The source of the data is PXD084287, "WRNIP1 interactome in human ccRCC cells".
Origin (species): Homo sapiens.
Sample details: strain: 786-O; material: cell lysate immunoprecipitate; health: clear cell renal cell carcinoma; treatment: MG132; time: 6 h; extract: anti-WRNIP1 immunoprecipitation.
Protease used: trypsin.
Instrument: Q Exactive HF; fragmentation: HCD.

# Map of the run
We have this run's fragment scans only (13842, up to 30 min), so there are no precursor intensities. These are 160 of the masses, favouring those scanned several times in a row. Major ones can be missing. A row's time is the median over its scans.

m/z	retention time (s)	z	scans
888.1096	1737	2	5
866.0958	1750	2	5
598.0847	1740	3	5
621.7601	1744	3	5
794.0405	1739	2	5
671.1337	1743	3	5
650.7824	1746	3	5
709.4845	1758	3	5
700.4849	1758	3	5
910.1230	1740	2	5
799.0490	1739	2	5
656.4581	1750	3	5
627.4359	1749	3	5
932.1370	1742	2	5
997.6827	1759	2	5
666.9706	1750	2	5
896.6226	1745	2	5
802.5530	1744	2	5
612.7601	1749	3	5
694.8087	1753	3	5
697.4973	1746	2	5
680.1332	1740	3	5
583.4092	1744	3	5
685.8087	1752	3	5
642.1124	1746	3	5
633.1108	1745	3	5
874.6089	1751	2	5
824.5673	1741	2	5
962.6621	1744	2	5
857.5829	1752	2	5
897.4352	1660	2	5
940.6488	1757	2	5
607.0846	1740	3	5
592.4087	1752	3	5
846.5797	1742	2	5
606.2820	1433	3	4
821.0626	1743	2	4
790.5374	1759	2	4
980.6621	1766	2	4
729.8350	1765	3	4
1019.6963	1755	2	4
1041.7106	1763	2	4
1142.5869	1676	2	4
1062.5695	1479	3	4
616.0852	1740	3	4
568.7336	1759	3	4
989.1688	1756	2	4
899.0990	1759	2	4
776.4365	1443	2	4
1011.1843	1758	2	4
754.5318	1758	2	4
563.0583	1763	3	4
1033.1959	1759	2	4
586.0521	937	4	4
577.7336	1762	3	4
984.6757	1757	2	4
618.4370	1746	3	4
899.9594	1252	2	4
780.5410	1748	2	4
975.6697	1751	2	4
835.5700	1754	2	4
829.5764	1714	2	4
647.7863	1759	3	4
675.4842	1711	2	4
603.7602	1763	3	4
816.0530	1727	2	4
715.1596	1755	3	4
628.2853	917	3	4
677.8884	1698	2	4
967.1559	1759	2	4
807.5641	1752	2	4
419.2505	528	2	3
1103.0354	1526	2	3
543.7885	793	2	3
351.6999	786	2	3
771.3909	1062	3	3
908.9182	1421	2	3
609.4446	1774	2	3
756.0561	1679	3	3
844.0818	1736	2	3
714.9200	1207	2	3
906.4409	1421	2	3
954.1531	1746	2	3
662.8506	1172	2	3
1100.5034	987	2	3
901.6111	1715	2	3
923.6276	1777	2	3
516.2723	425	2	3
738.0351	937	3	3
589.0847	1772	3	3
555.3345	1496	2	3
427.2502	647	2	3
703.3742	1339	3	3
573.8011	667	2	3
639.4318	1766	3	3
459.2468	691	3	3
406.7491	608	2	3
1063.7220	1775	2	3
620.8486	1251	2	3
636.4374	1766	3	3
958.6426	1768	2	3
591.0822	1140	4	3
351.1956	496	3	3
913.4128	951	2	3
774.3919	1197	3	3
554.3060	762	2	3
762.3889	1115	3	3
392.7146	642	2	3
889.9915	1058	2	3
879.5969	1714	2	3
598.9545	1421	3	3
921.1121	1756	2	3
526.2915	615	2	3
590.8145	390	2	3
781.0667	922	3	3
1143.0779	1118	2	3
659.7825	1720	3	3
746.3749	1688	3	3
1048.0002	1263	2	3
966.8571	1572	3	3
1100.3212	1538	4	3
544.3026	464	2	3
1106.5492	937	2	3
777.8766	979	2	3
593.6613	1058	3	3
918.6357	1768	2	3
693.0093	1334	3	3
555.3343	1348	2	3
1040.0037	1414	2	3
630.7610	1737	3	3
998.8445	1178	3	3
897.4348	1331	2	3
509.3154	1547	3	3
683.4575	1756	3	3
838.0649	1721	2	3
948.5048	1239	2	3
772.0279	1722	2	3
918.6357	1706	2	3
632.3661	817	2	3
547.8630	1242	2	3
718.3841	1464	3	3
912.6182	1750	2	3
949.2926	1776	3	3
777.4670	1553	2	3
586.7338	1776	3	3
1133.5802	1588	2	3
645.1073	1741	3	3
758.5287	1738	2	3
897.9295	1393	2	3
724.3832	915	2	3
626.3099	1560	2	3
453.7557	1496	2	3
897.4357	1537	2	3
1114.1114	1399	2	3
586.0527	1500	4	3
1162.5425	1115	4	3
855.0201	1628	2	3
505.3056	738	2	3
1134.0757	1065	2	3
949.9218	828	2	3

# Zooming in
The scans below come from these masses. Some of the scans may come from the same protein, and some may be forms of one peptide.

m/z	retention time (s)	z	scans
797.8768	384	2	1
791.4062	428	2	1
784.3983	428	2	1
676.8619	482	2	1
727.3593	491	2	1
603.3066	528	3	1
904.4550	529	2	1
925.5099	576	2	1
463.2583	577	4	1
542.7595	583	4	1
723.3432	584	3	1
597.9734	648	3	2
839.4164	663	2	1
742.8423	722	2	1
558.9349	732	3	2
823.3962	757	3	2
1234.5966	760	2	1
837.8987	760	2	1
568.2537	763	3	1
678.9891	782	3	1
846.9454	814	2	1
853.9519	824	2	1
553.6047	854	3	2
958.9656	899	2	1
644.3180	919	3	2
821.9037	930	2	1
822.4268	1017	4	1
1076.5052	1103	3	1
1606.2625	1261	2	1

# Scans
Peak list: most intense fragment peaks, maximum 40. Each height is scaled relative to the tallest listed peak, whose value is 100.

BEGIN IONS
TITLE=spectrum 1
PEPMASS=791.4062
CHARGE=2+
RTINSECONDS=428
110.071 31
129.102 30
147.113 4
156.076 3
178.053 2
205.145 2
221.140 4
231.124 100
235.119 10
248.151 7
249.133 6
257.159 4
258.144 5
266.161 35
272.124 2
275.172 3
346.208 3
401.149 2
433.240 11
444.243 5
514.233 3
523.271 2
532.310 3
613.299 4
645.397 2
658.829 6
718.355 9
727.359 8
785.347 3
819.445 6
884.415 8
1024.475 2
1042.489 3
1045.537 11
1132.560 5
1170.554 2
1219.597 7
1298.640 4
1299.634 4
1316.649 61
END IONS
Likeliest peptide: KHPSSPEC(pam)LVSAQK
Match confidence: high, 90%
Peak assignments: y12 1316.649 | b2 266.161 | immonium H 110.071 | y1-18 129.102 | y9 1045.537 | y4 433.240 | HP internal 235.119 | b13(2+) 718.355 | y13(2+) 727.359 | y11 1219.597 | b2-18 248.151 | b2-17 249.133 | y12(2+) 658.829 | y7 819.445 | y10 1132.560 | y2-17 258.144 | y12-17 1299.634 | y1 147.113 | PEC(pam)LV internal 613.299 | y12-18 1298.640 | y2-18 257.159 | y2 275.172 | y5 532.310 | y3 346.208 | PEC(pam)L internal 514.233 | PEC(pam) internal 401.149 | y6 645.397 | y9(2+) 523.271 | PSS internal 272.124

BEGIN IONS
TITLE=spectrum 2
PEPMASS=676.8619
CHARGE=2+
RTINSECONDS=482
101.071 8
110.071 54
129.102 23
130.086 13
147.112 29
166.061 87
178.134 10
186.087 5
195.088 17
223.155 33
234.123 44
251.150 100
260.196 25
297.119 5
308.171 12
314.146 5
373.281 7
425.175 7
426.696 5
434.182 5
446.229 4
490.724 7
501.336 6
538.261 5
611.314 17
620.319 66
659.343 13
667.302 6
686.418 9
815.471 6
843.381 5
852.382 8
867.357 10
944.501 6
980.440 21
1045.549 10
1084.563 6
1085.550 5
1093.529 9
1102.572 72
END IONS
Likeliest peptide: IHGTEEGQQILK
Match confidence: very high, 99%
Peak assignments: b2 251.150 | y10 1102.572 | y11(2+) 620.319 | immonium H 110.071 | a2 223.155 | y1 147.112 | y2 260.196 | y1-18 129.102 | b9 980.440 | y11-18(2+) 611.314 | HG internal 195.088 | y1-17 130.086 | b3 308.171 | y9 1045.549 | y6 686.418 | b10 1093.529 | b8 852.382 | immonium Q 101.071 | y3 373.281 | b9(2+) 490.724 | HGTE internal 425.175 | y8 944.501 | y4 501.336 | b6 667.302 | y10-18 1084.563 | b8(2+) 426.696 | y10-17 1085.550 | b5 538.261 | GQ internal 186.087 | GQQ internal 314.146

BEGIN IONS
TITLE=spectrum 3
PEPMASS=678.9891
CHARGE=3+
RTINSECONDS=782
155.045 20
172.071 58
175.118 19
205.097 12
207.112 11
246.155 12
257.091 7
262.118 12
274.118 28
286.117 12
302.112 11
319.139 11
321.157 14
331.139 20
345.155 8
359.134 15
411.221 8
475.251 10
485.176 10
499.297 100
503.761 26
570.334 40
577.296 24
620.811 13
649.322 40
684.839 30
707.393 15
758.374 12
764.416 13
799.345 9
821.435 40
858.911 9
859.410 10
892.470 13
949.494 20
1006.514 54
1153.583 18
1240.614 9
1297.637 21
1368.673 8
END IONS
Likeliest peptide: GNFGGSFAGSFGGAGGHAPGVAR
Match confidence: very high, 99%
Peak assignments: y5 499.297 | b2 172.071 | y12 1006.514 | y6 570.334 | y15(2+) 649.322 | y9 821.435 | y16(2+) 684.839 | y12(2+) 503.761 | y13(2+) 577.296 | y15 1297.637 | y11 949.494 | b2-17 155.045 | y1 175.118 | y13 1153.583 | y7 707.393 | b4-17 359.134 | y8 764.416 | y14(2+) 620.811 | y10 892.470 | y2 246.155 | FG internal 205.097 | y17(2+) 758.374 | NF internal 262.118 | b3 319.139 | b3-17 302.112 | y20(2+) iso1 859.410 | y11(2+) 475.251 | y14 1240.614 | y20(2+) 858.911 | y16 1368.673 | y9(2+) 411.221

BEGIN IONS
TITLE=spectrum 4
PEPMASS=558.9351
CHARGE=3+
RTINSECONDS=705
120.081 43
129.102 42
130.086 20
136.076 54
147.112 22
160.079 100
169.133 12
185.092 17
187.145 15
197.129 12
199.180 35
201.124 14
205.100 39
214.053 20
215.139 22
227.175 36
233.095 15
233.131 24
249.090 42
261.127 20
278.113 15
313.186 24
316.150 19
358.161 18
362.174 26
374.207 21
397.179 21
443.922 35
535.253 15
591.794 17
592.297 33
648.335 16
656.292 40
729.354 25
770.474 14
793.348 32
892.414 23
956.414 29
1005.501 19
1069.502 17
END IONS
Likeliest peptide: MTM(ox)LLLYHSTM(ox)SSK
Match confidence: low, 55%
Competing matches: M(ox)TMLLLYHSTM(ox)SSK (low, 45%)
Peak assignments for the first candidate: immonium Y 136.076 | y1-18 129.102 | y6 656.292 | a2 205.100 | y6-64 592.297 | y7 793.348 | y8 956.414 | TM(ox)L internal 362.174 | y7-64 729.354 | y8-64 892.414 | y1 147.112 | y7(2+) 397.179 | M(ox)LL internal 374.207 | y1-17 130.086 | y9-64 1005.501 | y10(2+) 591.794 | y9 1069.502 | y11(2+) 648.335 | b2 233.095 | y9(2+) 535.253

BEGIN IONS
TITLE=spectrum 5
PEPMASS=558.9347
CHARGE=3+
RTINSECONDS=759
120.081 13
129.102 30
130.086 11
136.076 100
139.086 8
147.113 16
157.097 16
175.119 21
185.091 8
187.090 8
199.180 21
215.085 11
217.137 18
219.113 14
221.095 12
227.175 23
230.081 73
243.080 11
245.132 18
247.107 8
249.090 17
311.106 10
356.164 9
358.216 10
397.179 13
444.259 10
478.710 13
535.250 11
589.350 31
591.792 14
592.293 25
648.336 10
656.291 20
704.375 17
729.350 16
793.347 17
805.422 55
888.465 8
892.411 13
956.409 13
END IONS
Likeliest peptide: M(ox)TMLLLYHSTM(ox)SSK
Match confidence: moderate, 70%
Competing matches: MTM(ox)LLLYHSTM(ox)SSK (very low, 30%)
Peak assignments for the first candidate: immonium Y 136.076 | y1-18 129.102 | y6-64 592.293 | y6 656.291 | y7 793.347 | b2 249.090 | y1 147.113 | y7-64 729.350 | y10(2+) 591.792 | y8(2+) 478.710 | y7(2+) 397.179 | y8-64 892.411 | y8 956.409 | a2 221.095 | y1-17 130.086 | y9(2+) 535.250 | MLL internal 358.216 | y11(2+) 648.336 | b2-64 185.091

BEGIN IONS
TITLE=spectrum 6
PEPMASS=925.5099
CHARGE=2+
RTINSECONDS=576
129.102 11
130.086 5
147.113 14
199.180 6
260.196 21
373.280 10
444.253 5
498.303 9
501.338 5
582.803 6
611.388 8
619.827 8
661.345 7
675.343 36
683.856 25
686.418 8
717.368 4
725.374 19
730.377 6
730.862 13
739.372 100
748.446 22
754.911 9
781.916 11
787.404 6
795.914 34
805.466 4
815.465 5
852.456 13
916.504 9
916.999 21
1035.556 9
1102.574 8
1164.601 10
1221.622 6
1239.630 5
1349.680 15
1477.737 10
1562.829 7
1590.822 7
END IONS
Relative to scan 2, the neutral mass is about 497.30 Da heavier. The peaks in common include that scan's y1, y2, y3, y4, y6 and y10. Moved by the same mass: scan 2's b2 to 748.446 (b6 here), b3 to 805.466 (b7 here), b5 to 1035.556 (b9 here), b6 to 1164.601 (b10 here), b8 to 1349.680 (b12 here).
Likeliest peptide: IIDRIHGTEEGQQILK
Match confidence: very high, 99%
Peak assignments: b13(2+) 739.372 | b12(2+) 675.343 | b14(2+) 795.914 | b6 748.446 | y2 260.196 | parent-17(2+) 916.999 | b12 1349.680 | y1 147.113 | b13-17(2+) 730.862 | b15(2+) 852.456 | y1-18 129.102 | b13 1477.737 | y3 373.280 | b10 1164.601 | b4 498.303 | parent-18(2+) 916.504 | b9 1035.556 | y13(2+) 754.911 | y10 1102.574 | b5 611.388 | y6 686.418 | a14 1562.829 | b14 1590.822 | a2 199.180 | b11 1221.622 | b10(2+) 582.803 | b14-17(2+) 787.404 | y11 1239.630 | y4 501.338 | y1-17 130.086 | y7 815.465 | b7 805.466

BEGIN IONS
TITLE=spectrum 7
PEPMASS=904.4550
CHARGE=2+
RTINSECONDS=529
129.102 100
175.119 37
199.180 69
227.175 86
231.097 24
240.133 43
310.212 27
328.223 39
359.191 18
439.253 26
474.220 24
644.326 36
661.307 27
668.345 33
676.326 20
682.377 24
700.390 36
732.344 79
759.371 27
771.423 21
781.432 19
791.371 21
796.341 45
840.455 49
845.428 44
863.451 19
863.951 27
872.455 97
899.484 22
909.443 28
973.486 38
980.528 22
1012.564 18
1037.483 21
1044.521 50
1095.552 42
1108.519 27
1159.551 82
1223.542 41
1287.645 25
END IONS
Likeliest peptide: LLTEKDAQIAM(ox)M(ox)QQR
Match confidence: very high, 99%
Peak assignments: parent-64(2+) 872.455 | b2 227.175 | y10-64 1159.551 | y6-64 732.344 | a2 199.180 | y9-64 1044.521 | y6 796.341 | y7-64 845.428 | y10 1223.542 | b3 328.223 | y8-64 973.486 | y1 175.119 | b6 700.390 | y11-64(2+) 644.326 | y13-64(2+) 759.371 | y9 1108.519 | y5-64 661.307 | b3-18 310.212 | b4-18 439.253 | y11-64 1287.645 | TE internal 231.097 | TEKD internal 474.220 | b6-18 682.377 | b8 899.484 | y8 1037.483 | y13(2+) 791.371 | b7 771.423 | y11(2+) 676.326 | b9 1012.564 | TEK internal 359.191

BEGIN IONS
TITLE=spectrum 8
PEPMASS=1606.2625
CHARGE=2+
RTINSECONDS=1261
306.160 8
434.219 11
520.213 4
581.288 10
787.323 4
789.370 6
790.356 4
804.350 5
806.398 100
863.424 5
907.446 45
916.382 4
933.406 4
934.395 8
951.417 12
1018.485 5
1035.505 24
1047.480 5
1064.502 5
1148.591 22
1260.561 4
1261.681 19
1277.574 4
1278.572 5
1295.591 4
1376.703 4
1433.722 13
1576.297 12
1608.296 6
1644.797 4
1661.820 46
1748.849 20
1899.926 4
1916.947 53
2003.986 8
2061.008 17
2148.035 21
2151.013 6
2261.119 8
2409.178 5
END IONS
Likeliest peptide: VASSSSGNNFLSGSPASPMGDILQTPQFQMR
Match confidence: very high, 99%
Peak assignments: y6 806.398 | y17 1916.947 | y14 1661.820 | y7 907.446 | y8 1035.505 | y9 1148.591 | y20 2148.035 | y15 1748.849 | y10 1261.681 | y19 2061.008 | y12 1433.722 | b10 951.417 | y3 434.219 | y4 581.288 | y2 306.160 | y18 2003.986 | y21 2261.119 | b10-17 934.395 | y6-17 789.370 | y8-17 1018.485 | b9 804.350 | b14-17 1278.572 | b11 1064.502 | b11-17 1047.480 | y17-17 1899.926 | y11 1376.703 | b14-18 1277.574 | b9-17 787.323 | b14 1295.591 | y14-17 1644.797 | b10-18 933.406

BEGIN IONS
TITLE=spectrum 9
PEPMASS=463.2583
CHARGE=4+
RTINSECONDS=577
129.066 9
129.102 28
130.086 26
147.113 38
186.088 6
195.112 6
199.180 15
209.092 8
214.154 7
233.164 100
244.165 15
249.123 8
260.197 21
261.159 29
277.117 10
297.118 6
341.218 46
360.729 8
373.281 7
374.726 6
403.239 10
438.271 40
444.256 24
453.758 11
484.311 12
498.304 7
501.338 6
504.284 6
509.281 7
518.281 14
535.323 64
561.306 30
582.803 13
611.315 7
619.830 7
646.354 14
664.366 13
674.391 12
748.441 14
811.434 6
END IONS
The same neutral mass as scan 6, in a different charge state and at about the same time. Shared peaks include that scan's b4, b6, b10(2+), y1, y2, y3 and y4.
Likeliest peptide: IIDRIHGTEEGQQILK
Match confidence: very high, 99%
Peak assignments: y1 147.113 | y1-18 129.102 | y1-17 130.086 | y2 260.197 | a2 199.180 | b6 748.441 | b9(2+) 518.281 | b10(2+) 582.803 | y4-17 484.311 | b8(2+) 453.758 | b7(2+) 403.239 | y3 373.281 | b11(2+) 611.315 | b9-18(2+) 509.281 | b4 498.304 | b6(2+) 374.726 | y4 501.338
Probably mixed in: IFEPPPPK, 2+, precursor 462.76. Ions: y2 244.165 | b2 261.159 | y3 341.218 | y4 438.271 | y5 535.323 | y6 664.366 | y7 811.434

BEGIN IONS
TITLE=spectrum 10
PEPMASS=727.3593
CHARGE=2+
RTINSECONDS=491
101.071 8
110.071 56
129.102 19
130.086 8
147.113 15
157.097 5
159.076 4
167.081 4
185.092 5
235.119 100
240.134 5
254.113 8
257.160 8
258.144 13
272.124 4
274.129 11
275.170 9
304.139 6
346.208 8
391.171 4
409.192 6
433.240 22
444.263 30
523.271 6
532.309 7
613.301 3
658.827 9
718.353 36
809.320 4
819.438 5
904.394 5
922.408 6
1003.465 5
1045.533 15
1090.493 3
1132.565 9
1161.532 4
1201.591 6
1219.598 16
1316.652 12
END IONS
Relative to scan 1, this peptide measures about 128.09 Da lighter. The peaks in common include scan 1's y5, y7, y9, y9(2+), y10, y11, y12 and y12(2+).
Likeliest peptide: HPSSPEC(pam)LVSAQK
Match confidence: high, 90%
Peak assignments: b2 235.119 | immonium H 110.071 | parent-18(2+) 718.353 | y4 433.240 | y1-18 129.102 | y11 1219.598 | y9 1045.533 | y1 147.113 | y2-17 258.144 | y12 1316.652 | y10 1132.565 | y2 275.170 | y12(2+) 658.827 | y1-17 130.086 | immonium Q 101.071 | y3 346.208 | y2-18 257.160 | PSS-18 internal 254.113 | y5 532.309 | y9(2+) 523.271 | y11-18 1201.591 | b3-18 304.139 | b8 922.408 | b9-18 1003.465 | PS internal 185.092 | y7 819.438 | b8-18 904.394 | PS-28 internal 157.097 | SA internal 159.076 | PS-18 internal 167.081 | PSS internal 272.124 | b11-18 1161.532 | b7 809.320 | b4-18 391.171 | b10-18 1090.493 | PEC(pam)LV internal 613.301

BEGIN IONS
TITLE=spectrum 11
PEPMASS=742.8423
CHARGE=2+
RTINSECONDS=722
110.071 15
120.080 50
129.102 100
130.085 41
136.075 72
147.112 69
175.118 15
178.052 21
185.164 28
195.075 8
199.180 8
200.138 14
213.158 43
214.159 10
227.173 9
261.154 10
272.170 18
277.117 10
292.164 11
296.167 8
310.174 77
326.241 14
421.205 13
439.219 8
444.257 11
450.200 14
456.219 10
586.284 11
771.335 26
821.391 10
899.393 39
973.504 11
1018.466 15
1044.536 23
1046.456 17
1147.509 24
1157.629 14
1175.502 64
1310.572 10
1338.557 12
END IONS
Likeliest peptide: SPRDWEQFEYK
Match confidence: very high, 99%
Peak assignments: y1-18 129.102 | y2 310.174 | immonium Y 136.075 | y1 147.112 | b9 1175.502 | immonium F 120.080 | y1-17 130.085 | b7 899.393 | b6 771.335 | a9 1147.509 | b8 1046.456 | a8 1018.466 | b7(2+) 450.200 | y3-18 421.205 | b10 1338.557 | y2-18 292.164 | y4 586.284 | FE internal 277.117 | a10 1310.572 | b4 456.219 | y3 439.219

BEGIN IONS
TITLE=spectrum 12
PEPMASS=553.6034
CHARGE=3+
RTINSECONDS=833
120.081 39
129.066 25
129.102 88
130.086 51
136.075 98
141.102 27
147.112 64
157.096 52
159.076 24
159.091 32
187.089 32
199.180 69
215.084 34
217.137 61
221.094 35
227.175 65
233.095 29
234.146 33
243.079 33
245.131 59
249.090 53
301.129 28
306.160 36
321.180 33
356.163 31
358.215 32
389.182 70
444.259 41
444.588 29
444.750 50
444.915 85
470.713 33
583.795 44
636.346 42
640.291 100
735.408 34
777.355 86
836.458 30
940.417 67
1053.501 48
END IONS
Likeliest peptide: MTM(ox)LLLYHSTMSSK
Match confidence: high, 85%
Competing matches: M(ox)TMLLLYHSTMSSK (very low, 15%)
Peak assignments for the first candidate: y6 640.291 | immonium Y 136.075 | y1-18 129.102 | y7 777.355 | y7(2+) 389.182 | LL-28 internal 199.180 | y8 940.417 | LL internal 227.175 | y1 147.112 | TM(ox) internal 249.090 | y1-17 130.086 | y9 1053.501 | y10(2+) 583.795 | TM(ox)-28 internal 221.094 | b2-18 215.084 | y2 234.146 | y8(2+) 470.713 | y3 321.180 | b2 233.095 | YH internal 301.129

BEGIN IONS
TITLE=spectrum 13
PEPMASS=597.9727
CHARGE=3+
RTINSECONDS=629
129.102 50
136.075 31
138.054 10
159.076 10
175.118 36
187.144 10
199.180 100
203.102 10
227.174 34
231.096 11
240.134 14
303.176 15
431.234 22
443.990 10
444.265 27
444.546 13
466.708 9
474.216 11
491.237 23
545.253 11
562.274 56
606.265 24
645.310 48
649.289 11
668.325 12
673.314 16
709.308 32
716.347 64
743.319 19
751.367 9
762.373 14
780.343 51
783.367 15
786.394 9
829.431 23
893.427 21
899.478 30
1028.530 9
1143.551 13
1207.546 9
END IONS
Relative to scan 7, this peptide measures about 16.00 Da lighter. Recurring here: that scan's b2, b8 and y1. Moved by the same mass, divided by the ion's charge: that scan's y6 to 780.343, y10 to 1207.546, y11(2+) to 668.325, y13(2+) to 783.367.
Likeliest peptide: LLTEKDAQIAM(ox)MQQR
Match confidence: very high, 98%
Peak assignments: a2 199.180 | y6-64 716.347 | y4 562.274 | y6 780.343 | y5-64 645.310 | y1 175.118 | b2 227.174 | y5 709.308 | b8 899.478 | y7-64 829.431 | y3 431.234 | y7 893.427 | y13(2+) 783.367 | y2 303.176 | y10-64 1143.551 | y11(2+) 668.325 | TEKD internal 474.216 | TE internal 231.096 | TE-28 internal 203.102 | y9-64 1028.530 | y13-64(2+) 751.367 | y10 1207.546

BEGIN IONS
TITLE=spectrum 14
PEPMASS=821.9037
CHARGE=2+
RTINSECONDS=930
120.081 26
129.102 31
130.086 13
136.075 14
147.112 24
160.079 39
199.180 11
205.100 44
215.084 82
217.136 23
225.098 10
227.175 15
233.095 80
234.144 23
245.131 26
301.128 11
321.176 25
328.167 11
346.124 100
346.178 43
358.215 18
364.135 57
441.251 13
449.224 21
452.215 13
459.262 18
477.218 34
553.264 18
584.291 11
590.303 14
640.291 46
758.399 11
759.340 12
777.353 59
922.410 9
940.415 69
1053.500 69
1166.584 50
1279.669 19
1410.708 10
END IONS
Compared with scan 12, this peptide measures about 16.00 Da lighter. The peaks in common include that scan's b2, y1, y2, y3, y6, y7, y8 and y9.
Likeliest peptide: MTMLLLYHSTMSSK
Match confidence: very high, 99%
Peak assignments: b3-18 346.124 | b2-18 215.084 | b2 233.095 | y9 1053.500 | y8 940.415 | y7 777.353 | b3 364.135 | y10 1166.584 | y6 640.291 | a2 205.100 | TML internal 346.178 | b4 477.218 | y1-18 129.102 | ML internal 245.131 | y3 321.176 | y1 147.112 | y2 234.144 | ML-28 internal 217.136 | a4 449.224 | y11 1279.669 | TMLL internal 459.262 | MLL internal 358.215 | y5 553.264 | LL internal 227.175 | b5 590.303 | immonium Y 136.075 | y1-17 130.086 | y4 452.215 | y7-18 759.340 | YH internal 301.128 | LL-28 internal 199.180 | TML-18 internal 328.167 | y12 1410.708 | HS internal 225.098 | y8-18 922.410

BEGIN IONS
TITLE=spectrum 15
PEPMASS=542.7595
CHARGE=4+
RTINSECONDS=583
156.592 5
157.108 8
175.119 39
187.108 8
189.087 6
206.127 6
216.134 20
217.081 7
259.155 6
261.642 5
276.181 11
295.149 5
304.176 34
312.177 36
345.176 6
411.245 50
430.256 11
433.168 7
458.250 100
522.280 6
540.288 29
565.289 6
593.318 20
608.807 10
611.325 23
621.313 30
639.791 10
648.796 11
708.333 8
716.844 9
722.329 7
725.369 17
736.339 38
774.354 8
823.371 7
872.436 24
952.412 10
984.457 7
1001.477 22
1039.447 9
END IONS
Likeliest peptide: RFPGYDSESKEFNAEVHR
Match confidence: very high, 99%
Peak assignments: b4 458.250 | y3 411.245 | y1 175.119 | b6 736.339 | y2 312.177 | b2 304.176 | b5 621.313 | y4 540.288 | y7 872.436 | y5 611.325 | y8 1001.477 | SK internal 216.134 | y5-18 593.318 | y6 725.369 | b11(2+) 648.796 | a2 276.181 | a4 430.256 | y10(2+) 608.807 | b8 952.412 | b11-18(2+) 639.791 | y12(2+) 716.844 | b9 1039.447 | y1-18 157.108 | y13(2+) 774.354 | b7 823.371 | b12(2+) 722.329 | y8-17 984.457 | SE internal 217.081 | PGYD internal 433.168 | y4-18 522.280 | ESK internal 345.176 | SE-28 internal 189.087 | y3(2+) 206.127 | y9(2+) 565.289 | y2-17 295.149 | y2(2+) 156.592 | y4-18(2+) 261.642

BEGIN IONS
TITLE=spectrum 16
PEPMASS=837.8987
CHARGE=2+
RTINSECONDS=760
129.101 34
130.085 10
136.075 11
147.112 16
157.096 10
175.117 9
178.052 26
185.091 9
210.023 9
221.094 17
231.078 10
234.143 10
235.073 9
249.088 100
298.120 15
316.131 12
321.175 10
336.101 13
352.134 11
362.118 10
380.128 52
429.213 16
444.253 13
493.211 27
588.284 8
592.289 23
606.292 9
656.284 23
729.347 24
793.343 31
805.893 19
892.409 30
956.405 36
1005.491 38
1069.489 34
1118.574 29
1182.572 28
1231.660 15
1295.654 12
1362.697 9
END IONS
Relative to scan 12, this peptide measures about 15.99 Da heavier. The peaks in common include scan 12's y1, y2 and y3. Moved by the same mass: that scan's b2 to 249.088, y6 to 656.284, y7 to 793.343, y8 to 956.405, y9 to 1069.489.
Likeliest peptide: M(ox)TMLLLYHSTM(ox)SSK
Match confidence: very high, 99%
Peak assignments: b2 249.088 | b3 380.128 | y9-64 1005.491 | y8 956.405 | y9 1069.489 | y1-18 129.101 | y7 793.343 | y8-64 892.409 | y10-64 1118.574 | y10 1182.572 | b4 493.211 | y7-64 729.347 | y6 656.284 | y6-64 592.289 | parent-64(2+) 805.893 | a2 221.094 | y1 147.112 | b4-64 429.213 | y11-64 1231.660 | y11 1295.654 | b3-64 316.131 | a3 352.134 | immonium Y 136.075 | y1-17 130.085 | b3-18 362.118 | y2 234.143 | b2-18 231.078 | y3 321.175 | y12-64 1362.697 | b2-64 185.091 | b5 606.292 | M(ox)S internal 235.073 | b5-18 588.284

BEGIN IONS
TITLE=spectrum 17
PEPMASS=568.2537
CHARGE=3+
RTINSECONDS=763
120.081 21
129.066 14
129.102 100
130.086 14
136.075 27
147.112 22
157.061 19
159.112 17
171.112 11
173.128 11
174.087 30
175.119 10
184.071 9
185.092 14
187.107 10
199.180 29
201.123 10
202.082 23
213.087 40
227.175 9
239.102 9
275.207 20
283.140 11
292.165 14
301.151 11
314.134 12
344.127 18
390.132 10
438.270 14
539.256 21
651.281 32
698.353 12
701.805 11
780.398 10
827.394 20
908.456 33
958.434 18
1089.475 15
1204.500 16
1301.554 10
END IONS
Likeliest peptide: NSVTPDMMEEMYKK
Match confidence: very high, 99%
Peak assignments: y1-18 129.102 | PD internal 213.087 | y10(2+) 651.281 | a2 174.087 | immonium Y 136.075 | b2 202.082 | y1 147.112 | y2 275.207 | y6 827.394 | PDM internal 344.127 | y7 958.434 | SV-28 internal 159.112 | y9 1204.500 | y8 1089.475 | PD-28 internal 185.092 | YK internal 292.165 | y3 438.270 | y1-17 130.086 | TPD internal 314.134 | y5 698.353 | VT-28 internal 173.128 | b3 301.151 | y11(2+) 701.805 | b3-18 283.140 | y10 1301.554 | VT internal 201.123 | SV internal 187.107 | MEE internal 390.132 | b2-18 184.071

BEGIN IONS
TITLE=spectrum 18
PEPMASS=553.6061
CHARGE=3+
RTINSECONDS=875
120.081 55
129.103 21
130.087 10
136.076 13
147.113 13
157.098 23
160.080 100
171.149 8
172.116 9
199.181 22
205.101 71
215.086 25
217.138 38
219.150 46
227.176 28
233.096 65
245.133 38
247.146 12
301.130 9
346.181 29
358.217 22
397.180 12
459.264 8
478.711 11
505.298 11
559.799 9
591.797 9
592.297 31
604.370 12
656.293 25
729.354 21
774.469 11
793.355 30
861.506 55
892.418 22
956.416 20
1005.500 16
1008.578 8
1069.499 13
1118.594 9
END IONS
Compared with scan 16, this peptide measures about 15.99 Da lighter. Recurring here: that scan's y1, y6, y7, y8 and y9. Moved by the same mass: that scan's b2 to 233.096.
Likeliest peptide: MTMLLLYHSTM(ox)SSK
Match confidence: high, 90%
Peak assignments: a2 205.101 | b2 233.096 | y6-64 592.297 | y7 793.355 | TML internal 346.181 | b2-18 215.086 | y6 656.293 | MLL internal 358.217 | y8-64 892.418 | y7-64 729.354 | y1-18 129.103 | y8 956.416 | y9-64 1005.500 | immonium Y 136.076 | y1 147.113 | y9 1069.499 | y7(2+) 397.180 | y8(2+) 478.711 | y1-17 130.087 | y10-64 1118.594 | y10(2+) 591.797 | y10-64(2+) 559.799 | TMLL internal 459.264

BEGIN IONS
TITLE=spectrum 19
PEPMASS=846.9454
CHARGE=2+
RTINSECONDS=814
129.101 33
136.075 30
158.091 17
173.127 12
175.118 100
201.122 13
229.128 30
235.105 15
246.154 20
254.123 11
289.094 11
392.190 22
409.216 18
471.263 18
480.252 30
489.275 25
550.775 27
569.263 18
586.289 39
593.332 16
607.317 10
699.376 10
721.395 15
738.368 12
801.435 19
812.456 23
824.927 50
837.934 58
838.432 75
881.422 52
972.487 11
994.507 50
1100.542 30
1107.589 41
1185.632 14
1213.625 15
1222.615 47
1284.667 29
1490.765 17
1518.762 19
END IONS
Likeliest peptide: VTNRDIIC(cam)QIAYAR
Match confidence: very high, 99%
Peak assignments: y1 175.118 | parent-17(2+) 838.432 | parent-18(2+) 837.934 | y7 881.422 | y8 994.507 | y10 1222.615 | y9 1107.589 | b5 586.289 | immonium Y 136.075 | y2-17 229.128 | y4 480.252 | b9 1100.542 | b11 1284.667 | b9(2+) 550.775 | b7 812.456 | y3-17 392.190 | y2 246.154 | b13 1518.762 | y3 409.216 | b4 471.263 | b5-17 569.263 | a13 1490.765 | y1-17 158.091 | y5 593.332 | b10 1213.625 | AY internal 235.105 | y6 721.395 | a10 1185.632 | b2 201.122 | a2 173.127 | y12-17(2+) 738.368 | b8 972.487 | C(cam)Q internal 289.094 | b6 699.376 | b10(2+) 607.317

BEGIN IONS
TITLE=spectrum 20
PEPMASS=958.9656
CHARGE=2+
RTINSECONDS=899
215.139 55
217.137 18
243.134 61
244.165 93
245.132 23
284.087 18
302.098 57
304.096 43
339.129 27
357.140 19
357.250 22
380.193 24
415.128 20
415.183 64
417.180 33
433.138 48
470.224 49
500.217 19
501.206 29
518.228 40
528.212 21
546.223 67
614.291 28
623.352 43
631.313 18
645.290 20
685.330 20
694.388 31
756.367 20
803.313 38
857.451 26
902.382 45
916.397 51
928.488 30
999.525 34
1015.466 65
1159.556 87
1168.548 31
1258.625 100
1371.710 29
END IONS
Likeliest peptide: IEGDMIVC(cam)AAYAHELPK
Match confidence: very high, 99%
Peak assignments: y11 1258.625 | y2 244.165 | y10 1159.556 | b5 546.223 | b4 415.183 | b2 243.134 | EGD internal 302.098 | a2 215.139 | EGDM internal 433.138 | GDM internal 304.096 | y5 623.352 | a5 518.228 | y9 999.525 | GDMI internal 417.180 | y6 694.388 | y8 928.488 | y12 1371.710 | YAHE internal 501.206 | y7 857.451 | HEL internal 380.193 | MI internal 245.132 | y3 357.250 | b5-18 528.212 | MI-28 internal 217.137 | EGD-18 internal 284.087

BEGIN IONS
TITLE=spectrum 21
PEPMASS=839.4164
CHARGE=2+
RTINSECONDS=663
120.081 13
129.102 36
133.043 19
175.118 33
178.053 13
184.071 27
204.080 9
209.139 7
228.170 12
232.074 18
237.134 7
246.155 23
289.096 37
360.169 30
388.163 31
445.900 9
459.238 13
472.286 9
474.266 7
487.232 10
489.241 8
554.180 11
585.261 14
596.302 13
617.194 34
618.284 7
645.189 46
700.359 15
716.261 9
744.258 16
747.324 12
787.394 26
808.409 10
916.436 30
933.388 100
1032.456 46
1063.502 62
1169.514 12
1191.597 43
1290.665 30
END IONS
Likeliest peptide: GC(pam)GVVKFESPEVAER
Match confidence: moderate, 75%
Peak assignments: y9 1063.502 | y10 1191.597 | b3 289.096 | y1 175.118 | b4 388.163 | y11 1290.665 | a4 360.169 | y8 916.436 | y7 787.394 | b2 232.074 | y6 700.359 | a5 459.238 | y10(2+) 596.302 | immonium F 120.081 | VK internal 228.170 | b5 487.232 | a2 204.080 | y4 474.266

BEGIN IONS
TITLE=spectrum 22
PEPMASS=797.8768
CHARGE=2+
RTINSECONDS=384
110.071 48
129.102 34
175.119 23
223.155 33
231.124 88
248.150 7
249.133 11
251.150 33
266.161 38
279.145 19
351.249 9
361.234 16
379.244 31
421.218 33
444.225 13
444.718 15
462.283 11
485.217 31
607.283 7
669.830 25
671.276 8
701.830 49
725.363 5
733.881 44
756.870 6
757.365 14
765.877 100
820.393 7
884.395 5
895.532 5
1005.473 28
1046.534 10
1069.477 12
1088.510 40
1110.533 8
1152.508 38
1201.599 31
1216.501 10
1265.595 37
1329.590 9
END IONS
Likeliest peptide: KHIM(ox)GQNVADYM(ox)R
Match confidence: very high, 99%
Peak assignments: parent-64(2+) 765.877 | immonium H 110.071 | y10-64 1152.508 | b2 266.161 | y11-64 1265.595 | y3-64 421.218 | b3 379.244 | y3 485.217 | y9-64 1005.473 | y1 175.119 | b3-18 361.234 | y9 1069.477 | b2-17 249.133 | b4-64 462.283 | b10-64 1046.534 | y10 1216.501 | a3 351.249 | y11 1329.590 | b10 1110.533 | y5 671.276 | b2-18 248.150 | y7-64 820.393 | y5-64 607.283 | y7 884.395

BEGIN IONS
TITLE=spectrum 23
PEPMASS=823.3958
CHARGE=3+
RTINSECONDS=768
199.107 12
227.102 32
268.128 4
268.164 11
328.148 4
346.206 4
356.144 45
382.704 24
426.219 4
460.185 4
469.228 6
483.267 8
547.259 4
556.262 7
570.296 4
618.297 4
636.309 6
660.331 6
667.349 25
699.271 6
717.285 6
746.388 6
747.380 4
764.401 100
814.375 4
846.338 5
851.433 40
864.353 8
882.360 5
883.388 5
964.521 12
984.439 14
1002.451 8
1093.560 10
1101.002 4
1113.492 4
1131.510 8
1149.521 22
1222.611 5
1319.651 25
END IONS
Likeliest peptide: APVPSTC(pam)SSTFPEELSPPSHQAK
Match confidence: moderate, 70%
Peak assignments: y7 764.401 | PEE internal 356.144 | y8 851.433 | PE internal 227.102 | y6 667.349 | y12 1319.651 | y7(2+) 382.704 | b11 1149.521 | b10-18 984.439 | y9 964.521 | PE-28 internal 199.107 | b3 268.164 | y10 1093.560 | b11-18 1131.510 | y4 483.267 | b10 1002.451 | PEELS internal 556.262 | PEEL internal 469.228 | y12(2+) 660.331 | y7-18 746.388 | b9-18 883.388 | y11 1222.611 | y20(2+) 1101.002 | PSTC(pam) internal 460.185 | y7-17 747.380 | b8 814.375 | PPSHQA internal 618.297 | y5 570.296 | y3 346.206 | y8(2+) 426.219 | PPSHQ internal 547.259

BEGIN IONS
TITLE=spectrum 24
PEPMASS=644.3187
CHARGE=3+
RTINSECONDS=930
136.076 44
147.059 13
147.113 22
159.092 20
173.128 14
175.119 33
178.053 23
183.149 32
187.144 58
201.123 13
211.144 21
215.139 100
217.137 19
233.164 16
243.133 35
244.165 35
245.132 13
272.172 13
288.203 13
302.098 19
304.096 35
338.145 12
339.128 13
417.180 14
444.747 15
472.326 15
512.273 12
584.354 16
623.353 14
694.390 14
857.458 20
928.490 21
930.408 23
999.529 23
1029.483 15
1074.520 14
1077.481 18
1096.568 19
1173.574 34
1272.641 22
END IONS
Likeliest peptide: not identified

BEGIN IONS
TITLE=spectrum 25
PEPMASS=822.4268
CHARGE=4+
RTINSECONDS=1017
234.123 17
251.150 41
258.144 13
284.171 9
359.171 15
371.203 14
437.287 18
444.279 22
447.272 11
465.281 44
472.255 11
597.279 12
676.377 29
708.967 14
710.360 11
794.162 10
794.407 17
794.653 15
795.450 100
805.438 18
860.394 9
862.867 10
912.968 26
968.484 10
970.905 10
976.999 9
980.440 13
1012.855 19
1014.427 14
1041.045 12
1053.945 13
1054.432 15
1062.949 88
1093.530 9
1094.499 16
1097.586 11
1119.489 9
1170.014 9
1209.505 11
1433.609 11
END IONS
Against scan 2, this peptide measures about 1933.97 Da heavier. Recurring here: scan 2's b2, b9 and b10.
Likeliest peptide: IHGTEEGQQILKQPVSERLDFVC(cam)SFLQK
Match confidence: low, 60%
Peak assignments: b2 251.150 | y15(2+) 912.968 | y26(3+) 1012.855 | b9 980.440 | y2-17 258.144 | y17(2+) 1041.045 | y18(2+) 1097.586 | y16-17(2+) 968.484 | y16(2+) 976.999 | b10 1093.530

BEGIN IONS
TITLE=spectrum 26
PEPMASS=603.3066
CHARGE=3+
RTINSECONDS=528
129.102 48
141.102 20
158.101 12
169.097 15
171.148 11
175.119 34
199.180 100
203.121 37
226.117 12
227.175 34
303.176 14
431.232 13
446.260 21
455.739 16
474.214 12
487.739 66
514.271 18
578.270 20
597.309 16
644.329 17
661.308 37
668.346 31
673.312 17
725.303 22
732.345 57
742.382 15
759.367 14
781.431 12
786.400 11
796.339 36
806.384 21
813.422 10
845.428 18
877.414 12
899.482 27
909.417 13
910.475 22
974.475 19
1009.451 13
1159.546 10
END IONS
Same neutral mass as scan 7, at another charge and at about the same time. The peaks in common include that scan's b2, b8, y1 and y6.
Likeliest peptide: LLTEKDAQIAM(ox)M(ox)QQR
Match confidence: very high, 99%
Peak assignments: a2 199.180 | y6-64 732.345 | y5-64 661.308 | y6 796.339 | b2 227.175 | y1 175.119 | b8 899.482 | y5 725.303 | y4 578.270 | y7-64 845.428 | y4-64 514.271 | parent-18(3+) 597.309 | y2 303.176 | y3 431.232 | y7 909.417 | y10-64 1159.546

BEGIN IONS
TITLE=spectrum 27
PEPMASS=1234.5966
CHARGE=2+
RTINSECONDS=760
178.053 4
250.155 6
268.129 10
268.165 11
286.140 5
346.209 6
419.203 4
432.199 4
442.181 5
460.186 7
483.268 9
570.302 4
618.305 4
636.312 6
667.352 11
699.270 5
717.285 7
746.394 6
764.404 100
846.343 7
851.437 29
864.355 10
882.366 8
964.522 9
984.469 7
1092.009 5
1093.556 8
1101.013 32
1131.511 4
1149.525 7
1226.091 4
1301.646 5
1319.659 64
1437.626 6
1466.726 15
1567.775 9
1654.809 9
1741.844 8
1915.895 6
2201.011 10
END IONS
Likeliest peptide: APVPSTC(pam)SSTFPEELSPPSHQAK
Match confidence: high, 90%
Peak assignments: y7 764.404 | y12 1319.659 | y20(2+) 1101.013 | y8 851.437 | y13 1466.726 | y6 667.352 | b3 268.165 | y20 2201.011 | PST-18 internal 268.129 | y9 964.522 | y4 483.268 | y15 1654.809 | y14 1567.775 | y16 1741.844 | y10 1093.556 | b11 1149.525 | PSTC(pam) internal 460.186 | y7-18 746.394 | y17 1915.895 | b3-18 250.155 | y3 346.209 | y20-18(2+) 1092.009 | y12-18 1301.646 | PST internal 286.140 | b11-18 1131.511 | PPSH internal 419.203 | y5 570.302

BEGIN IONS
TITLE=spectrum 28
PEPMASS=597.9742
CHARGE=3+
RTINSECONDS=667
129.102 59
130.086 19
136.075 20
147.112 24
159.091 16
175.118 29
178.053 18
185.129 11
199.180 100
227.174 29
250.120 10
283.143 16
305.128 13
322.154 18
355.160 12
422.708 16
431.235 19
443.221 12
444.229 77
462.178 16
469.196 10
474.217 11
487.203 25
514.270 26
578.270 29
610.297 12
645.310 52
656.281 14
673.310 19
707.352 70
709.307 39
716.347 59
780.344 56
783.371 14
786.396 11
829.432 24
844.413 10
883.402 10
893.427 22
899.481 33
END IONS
Same precursor as scan 13. A modification may sit on another residue here, which would move the fragments between the two sites. The peaks in common include that scan's b2, b8, y1, y3, y5, y6, y7 and y13(2+).
Likeliest peptide: LLTEKDAQIAMM(ox)QQR
Match confidence: very high, 98%
Peak assignments: a2 199.180 | QIAM internal 444.229 | y6-64 716.347 | y6 780.344 | y5-64 645.310 | y5 709.307 | b8 899.481 | y4 578.270 | b2 227.174 | y1 175.118 | y4-64 514.270 | y7-64 829.432 | y7 893.427 | y3 431.235 | y13(2+) 783.371 | KDAQ internal 443.221 | y5(2+) 355.160 | TEKD internal 474.217

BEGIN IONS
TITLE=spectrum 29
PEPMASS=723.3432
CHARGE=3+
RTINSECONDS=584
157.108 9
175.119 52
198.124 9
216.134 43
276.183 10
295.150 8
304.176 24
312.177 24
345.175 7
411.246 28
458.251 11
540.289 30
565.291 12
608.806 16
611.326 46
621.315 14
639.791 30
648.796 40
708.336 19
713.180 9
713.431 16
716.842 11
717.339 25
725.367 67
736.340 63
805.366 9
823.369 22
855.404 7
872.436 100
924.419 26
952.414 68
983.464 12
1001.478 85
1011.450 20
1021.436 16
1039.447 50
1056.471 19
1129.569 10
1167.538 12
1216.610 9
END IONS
Same neutral mass as scan 15, at another charge and at about the same time. The peaks in common include that scan's y4, y5, y6, y7, y8, y9(2+), y10(2+) and y12(2+).
Likeliest peptide: RFPGYDSESKEFNAEVHR
Match confidence: very high, 99%
Peak assignments: y7 872.436 | y8 1001.478 | b8 952.414 | y6 725.367 | b6 736.340 | y1 175.119 | b9 1039.447 | y5 611.326 | SK internal 216.134 | b11(2+) 648.796 | y4 540.289 | b11-18(2+) 639.791 | y3 411.246 | y16-17(2+) 924.419 | parent-18(3+) 717.339 | b2 304.176 | y2 312.177 | b7 823.369 | a9 1011.450 | y6-17 708.336 | y10(2+) 608.806 | b9-18 1021.436 | b5 621.315 | y8-18 983.464 | y9(2+) 565.291 | b10 1167.538 | y12(2+) 716.842 | b4 458.251 | a2 276.183 | y9 1129.569 | SK-18 internal 198.124 | b7-18 805.366 | y1-18 157.108 | y10 1216.610 | y2-17 295.150 | ESK internal 345.175 | y7-17 855.404

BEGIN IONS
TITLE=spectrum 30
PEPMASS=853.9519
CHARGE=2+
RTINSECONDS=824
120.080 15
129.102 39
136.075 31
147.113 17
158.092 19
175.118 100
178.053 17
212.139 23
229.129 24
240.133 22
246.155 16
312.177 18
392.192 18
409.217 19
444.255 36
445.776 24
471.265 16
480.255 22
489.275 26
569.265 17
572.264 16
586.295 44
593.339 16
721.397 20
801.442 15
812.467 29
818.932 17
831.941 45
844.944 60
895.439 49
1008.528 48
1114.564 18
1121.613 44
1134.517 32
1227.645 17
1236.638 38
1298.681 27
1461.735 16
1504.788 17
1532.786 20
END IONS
Compared with scan 19, this peptide measures about 14.01 Da heavier. Recurring here: scan 19's b5, b7, y1, y2, y3, y4, y5 and y6. Moved by the same mass: that scan's b9 to 1114.564, b10 to 1227.645, b11 to 1298.681, b13 to 1532.786, y7 to 895.439.
Likeliest peptide: VTNRDIIC(pam)QIAYAR
Match confidence: high, 90%
Peak assignments: y1 175.118 | parent-18(2+) 844.944 | y7 895.439 | y8 1008.528 | y9 1121.613 | b5 586.295 | y10 1236.638 | immonium Y 136.075 | b7 812.467 | b11 1298.681 | y2-17 229.129 | y4 480.255 | b13 1532.786 | y6 721.397 | y3 409.217 | y1-17 158.092 | b9 1114.564 | y3-17 392.192 | b10 1227.645 | a13 1504.788 | b5-17 569.265 | y5 593.339 | b12 1461.735 | y2 246.155 | b4 471.265

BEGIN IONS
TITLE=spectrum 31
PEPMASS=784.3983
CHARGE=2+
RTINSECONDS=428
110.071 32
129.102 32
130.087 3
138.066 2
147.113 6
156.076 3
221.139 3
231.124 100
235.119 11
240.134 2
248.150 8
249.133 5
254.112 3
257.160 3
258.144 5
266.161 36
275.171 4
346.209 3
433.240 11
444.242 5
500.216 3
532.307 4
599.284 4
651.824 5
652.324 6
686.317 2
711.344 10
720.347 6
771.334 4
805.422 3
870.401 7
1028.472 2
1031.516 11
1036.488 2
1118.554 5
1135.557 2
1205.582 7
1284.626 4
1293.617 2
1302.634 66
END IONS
Relative to scan 1, the neutral mass is about 14.02 Da lighter. Shared peaks include scan 1's b2, y1, y2, y3, y4 and y5. Shifted by that mass, divided by the ion's charge: that scan's b13(2+) to 711.344, y7 to 805.422, y9 to 1031.516, y10 to 1118.554, y11 to 1205.582.
Likeliest peptide: KHPSSPEC(cam)LVSAQK
Match confidence: very high, 99%
Peak assignments: y12 1302.634 | b2 266.161 | immonium H 110.071 | y1-18 129.102 | HP internal 235.119 | y4 433.240 | y9 1031.516 | b13(2+) 711.344 | b2-18 248.150 | y11 1205.582 | y1 147.113 | y13(2+) 720.347 | y12(2+) iso1 652.324 | y10 1118.554 | y12(2+) 651.824 | b2-17 249.133 | y2-17 258.144 | y5 532.307 | y2 275.171 | PEC(cam)LV internal 599.284 | y12-18 1284.626 | y1-17 130.087 | y3 346.209 | PEC(cam)L internal 500.216 | y2-18 257.160 | y7 805.422 | b10 1135.557 | PEC(cam)LVS internal 686.317 | b12 1293.617 | b9 1036.488

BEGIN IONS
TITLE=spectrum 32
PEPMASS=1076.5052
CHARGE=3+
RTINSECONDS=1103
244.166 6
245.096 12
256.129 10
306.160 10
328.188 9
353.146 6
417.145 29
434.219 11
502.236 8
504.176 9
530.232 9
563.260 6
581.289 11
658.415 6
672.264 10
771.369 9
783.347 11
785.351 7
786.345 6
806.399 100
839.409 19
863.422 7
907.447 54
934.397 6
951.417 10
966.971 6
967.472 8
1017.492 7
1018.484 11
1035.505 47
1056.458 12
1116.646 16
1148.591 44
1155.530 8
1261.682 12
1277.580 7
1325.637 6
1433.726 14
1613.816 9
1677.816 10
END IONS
Relative to scan 8, this peptide measures about 15.98 Da heavier. Recurring here: scan 8's y3, y4, y6, y7, y8, y9, y10 and y12. Moved by the same mass: scan 8's y14 to 1677.816.
Likeliest peptide: VASSSSGNNFLSGSPASPM(ox)GDILQTPQFQMR
Match confidence: high, 90%
Peak assignments: y6 806.399 | y7 907.447 | y8 1035.505 | y9 1148.591 | PM(ox)GD internal 417.145 | y14(2+) 839.409 | y12 1433.726 | y10 1261.682 | PM(ox) internal 245.096 | y3 434.219 | y4 581.289 | y8-17 1018.484 | y2 306.160 | y14 1677.816 | b10 951.417 | SPA internal 256.129 | y14-64 1613.816 | PM(ox)GDI internal 530.232 | y17(2+) iso1 967.472 | y8-18 1017.492 | b14-18 1277.580 | y17(2+) 966.971 | b9-18 786.345 | b10-17 934.397

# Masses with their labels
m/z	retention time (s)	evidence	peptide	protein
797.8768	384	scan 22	KHIM(ox)GQNVADYM(ox)R	RPL5
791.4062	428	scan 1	KHPSSPEC(pam)LVSAQK	NUMA1
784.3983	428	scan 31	KHPSSPEC(cam)LVSAQK	NUMA1
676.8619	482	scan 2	IHGTEEGQQILK	NUMA1
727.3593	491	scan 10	HPSSPEC(pam)LVSAQK	NUMA1
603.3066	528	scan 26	LLTEKDAQIAM(ox)M(ox)QQR	NUMA1
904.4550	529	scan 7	LLTEKDAQIAM(ox)M(ox)QQR	NUMA1
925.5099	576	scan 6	IIDRIHGTEEGQQILK	NUMA1
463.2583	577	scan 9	IIDRIHGTEEGQQILK	NUMA1
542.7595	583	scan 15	RFPGYDSESKEFNAEVHR	RPL5
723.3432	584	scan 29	RFPGYDSESKEFNAEVHR	RPL5
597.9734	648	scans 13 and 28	LLTEKDAQIAMM(ox)QQR	NUMA1
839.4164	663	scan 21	GC(pam)GVVKFESPEVAER (uncertain)	HNRNPM, if the peptide is right
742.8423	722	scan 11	SPRDWEQFEYK	NUMA1
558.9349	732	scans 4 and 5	M(ox)TMLLLYHSTM(ox)SSK (site uncertain)	NUMA1
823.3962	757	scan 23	APVPSTC(pam)SSTFPEELSPPSHQAK (uncertain)	NUMA1, if the peptide is right
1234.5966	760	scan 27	APVPSTC(pam)SSTFPEELSPPSHQAK	NUMA1
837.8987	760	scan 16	M(ox)TMLLLYHSTM(ox)SSK	NUMA1
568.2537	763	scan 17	NSVTPDMMEEMYKK	RPL5
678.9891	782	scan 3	GNFGGSFAGSFGGAGGHAPGVAR	HNRNPM
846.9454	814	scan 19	VTNRDIIC(cam)QIAYAR	RPL5
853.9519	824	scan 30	VTNRDIIC(pam)QIAYAR	RPL5
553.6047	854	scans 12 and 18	MTMLLLYHSTM(ox)SSK	NUMA1
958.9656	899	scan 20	IEGDMIVC(cam)AAYAHELPK	RPL5
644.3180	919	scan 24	no label	-
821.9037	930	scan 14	MTMLLLYHSTMSSK	NUMA1
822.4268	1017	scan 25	IHGTEEGQQILKQPVSERLDFVC(cam)SFLQK (uncertain)	NUMA1, if the peptide is right
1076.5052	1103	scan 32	VASSSSGNNFLSGSPASPM(ox)GDILQTPQFQMR	NUMA1
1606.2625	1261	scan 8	VASSSSGNNFLSGSPASPMGDILQTPQFQMR	NUMA1

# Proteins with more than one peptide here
- Scans 1, 2, 4, 5, 6, 7, 8, 9, 10, 11, 12, 13, 14, 16, 18, 26, 27, 28, 31 and 32: 9 peptides of Nuclear mitotic apparatus protein 1 (NUMA1, Q14980). These scans cover residues 39-54, 73-86, 98-122, 154-176, 187-217 and 243-257 of its 2115 residues. Scans 23 and 25 may belong here too.
- Scans 15, 17, 19, 20, 22, 29 and 30: 5 peptides of Large ribosomal subunit protein uL18 (RPL5, P46777). These scans cover residues 55-85, 179-209 and 229-242 of its 297 residues.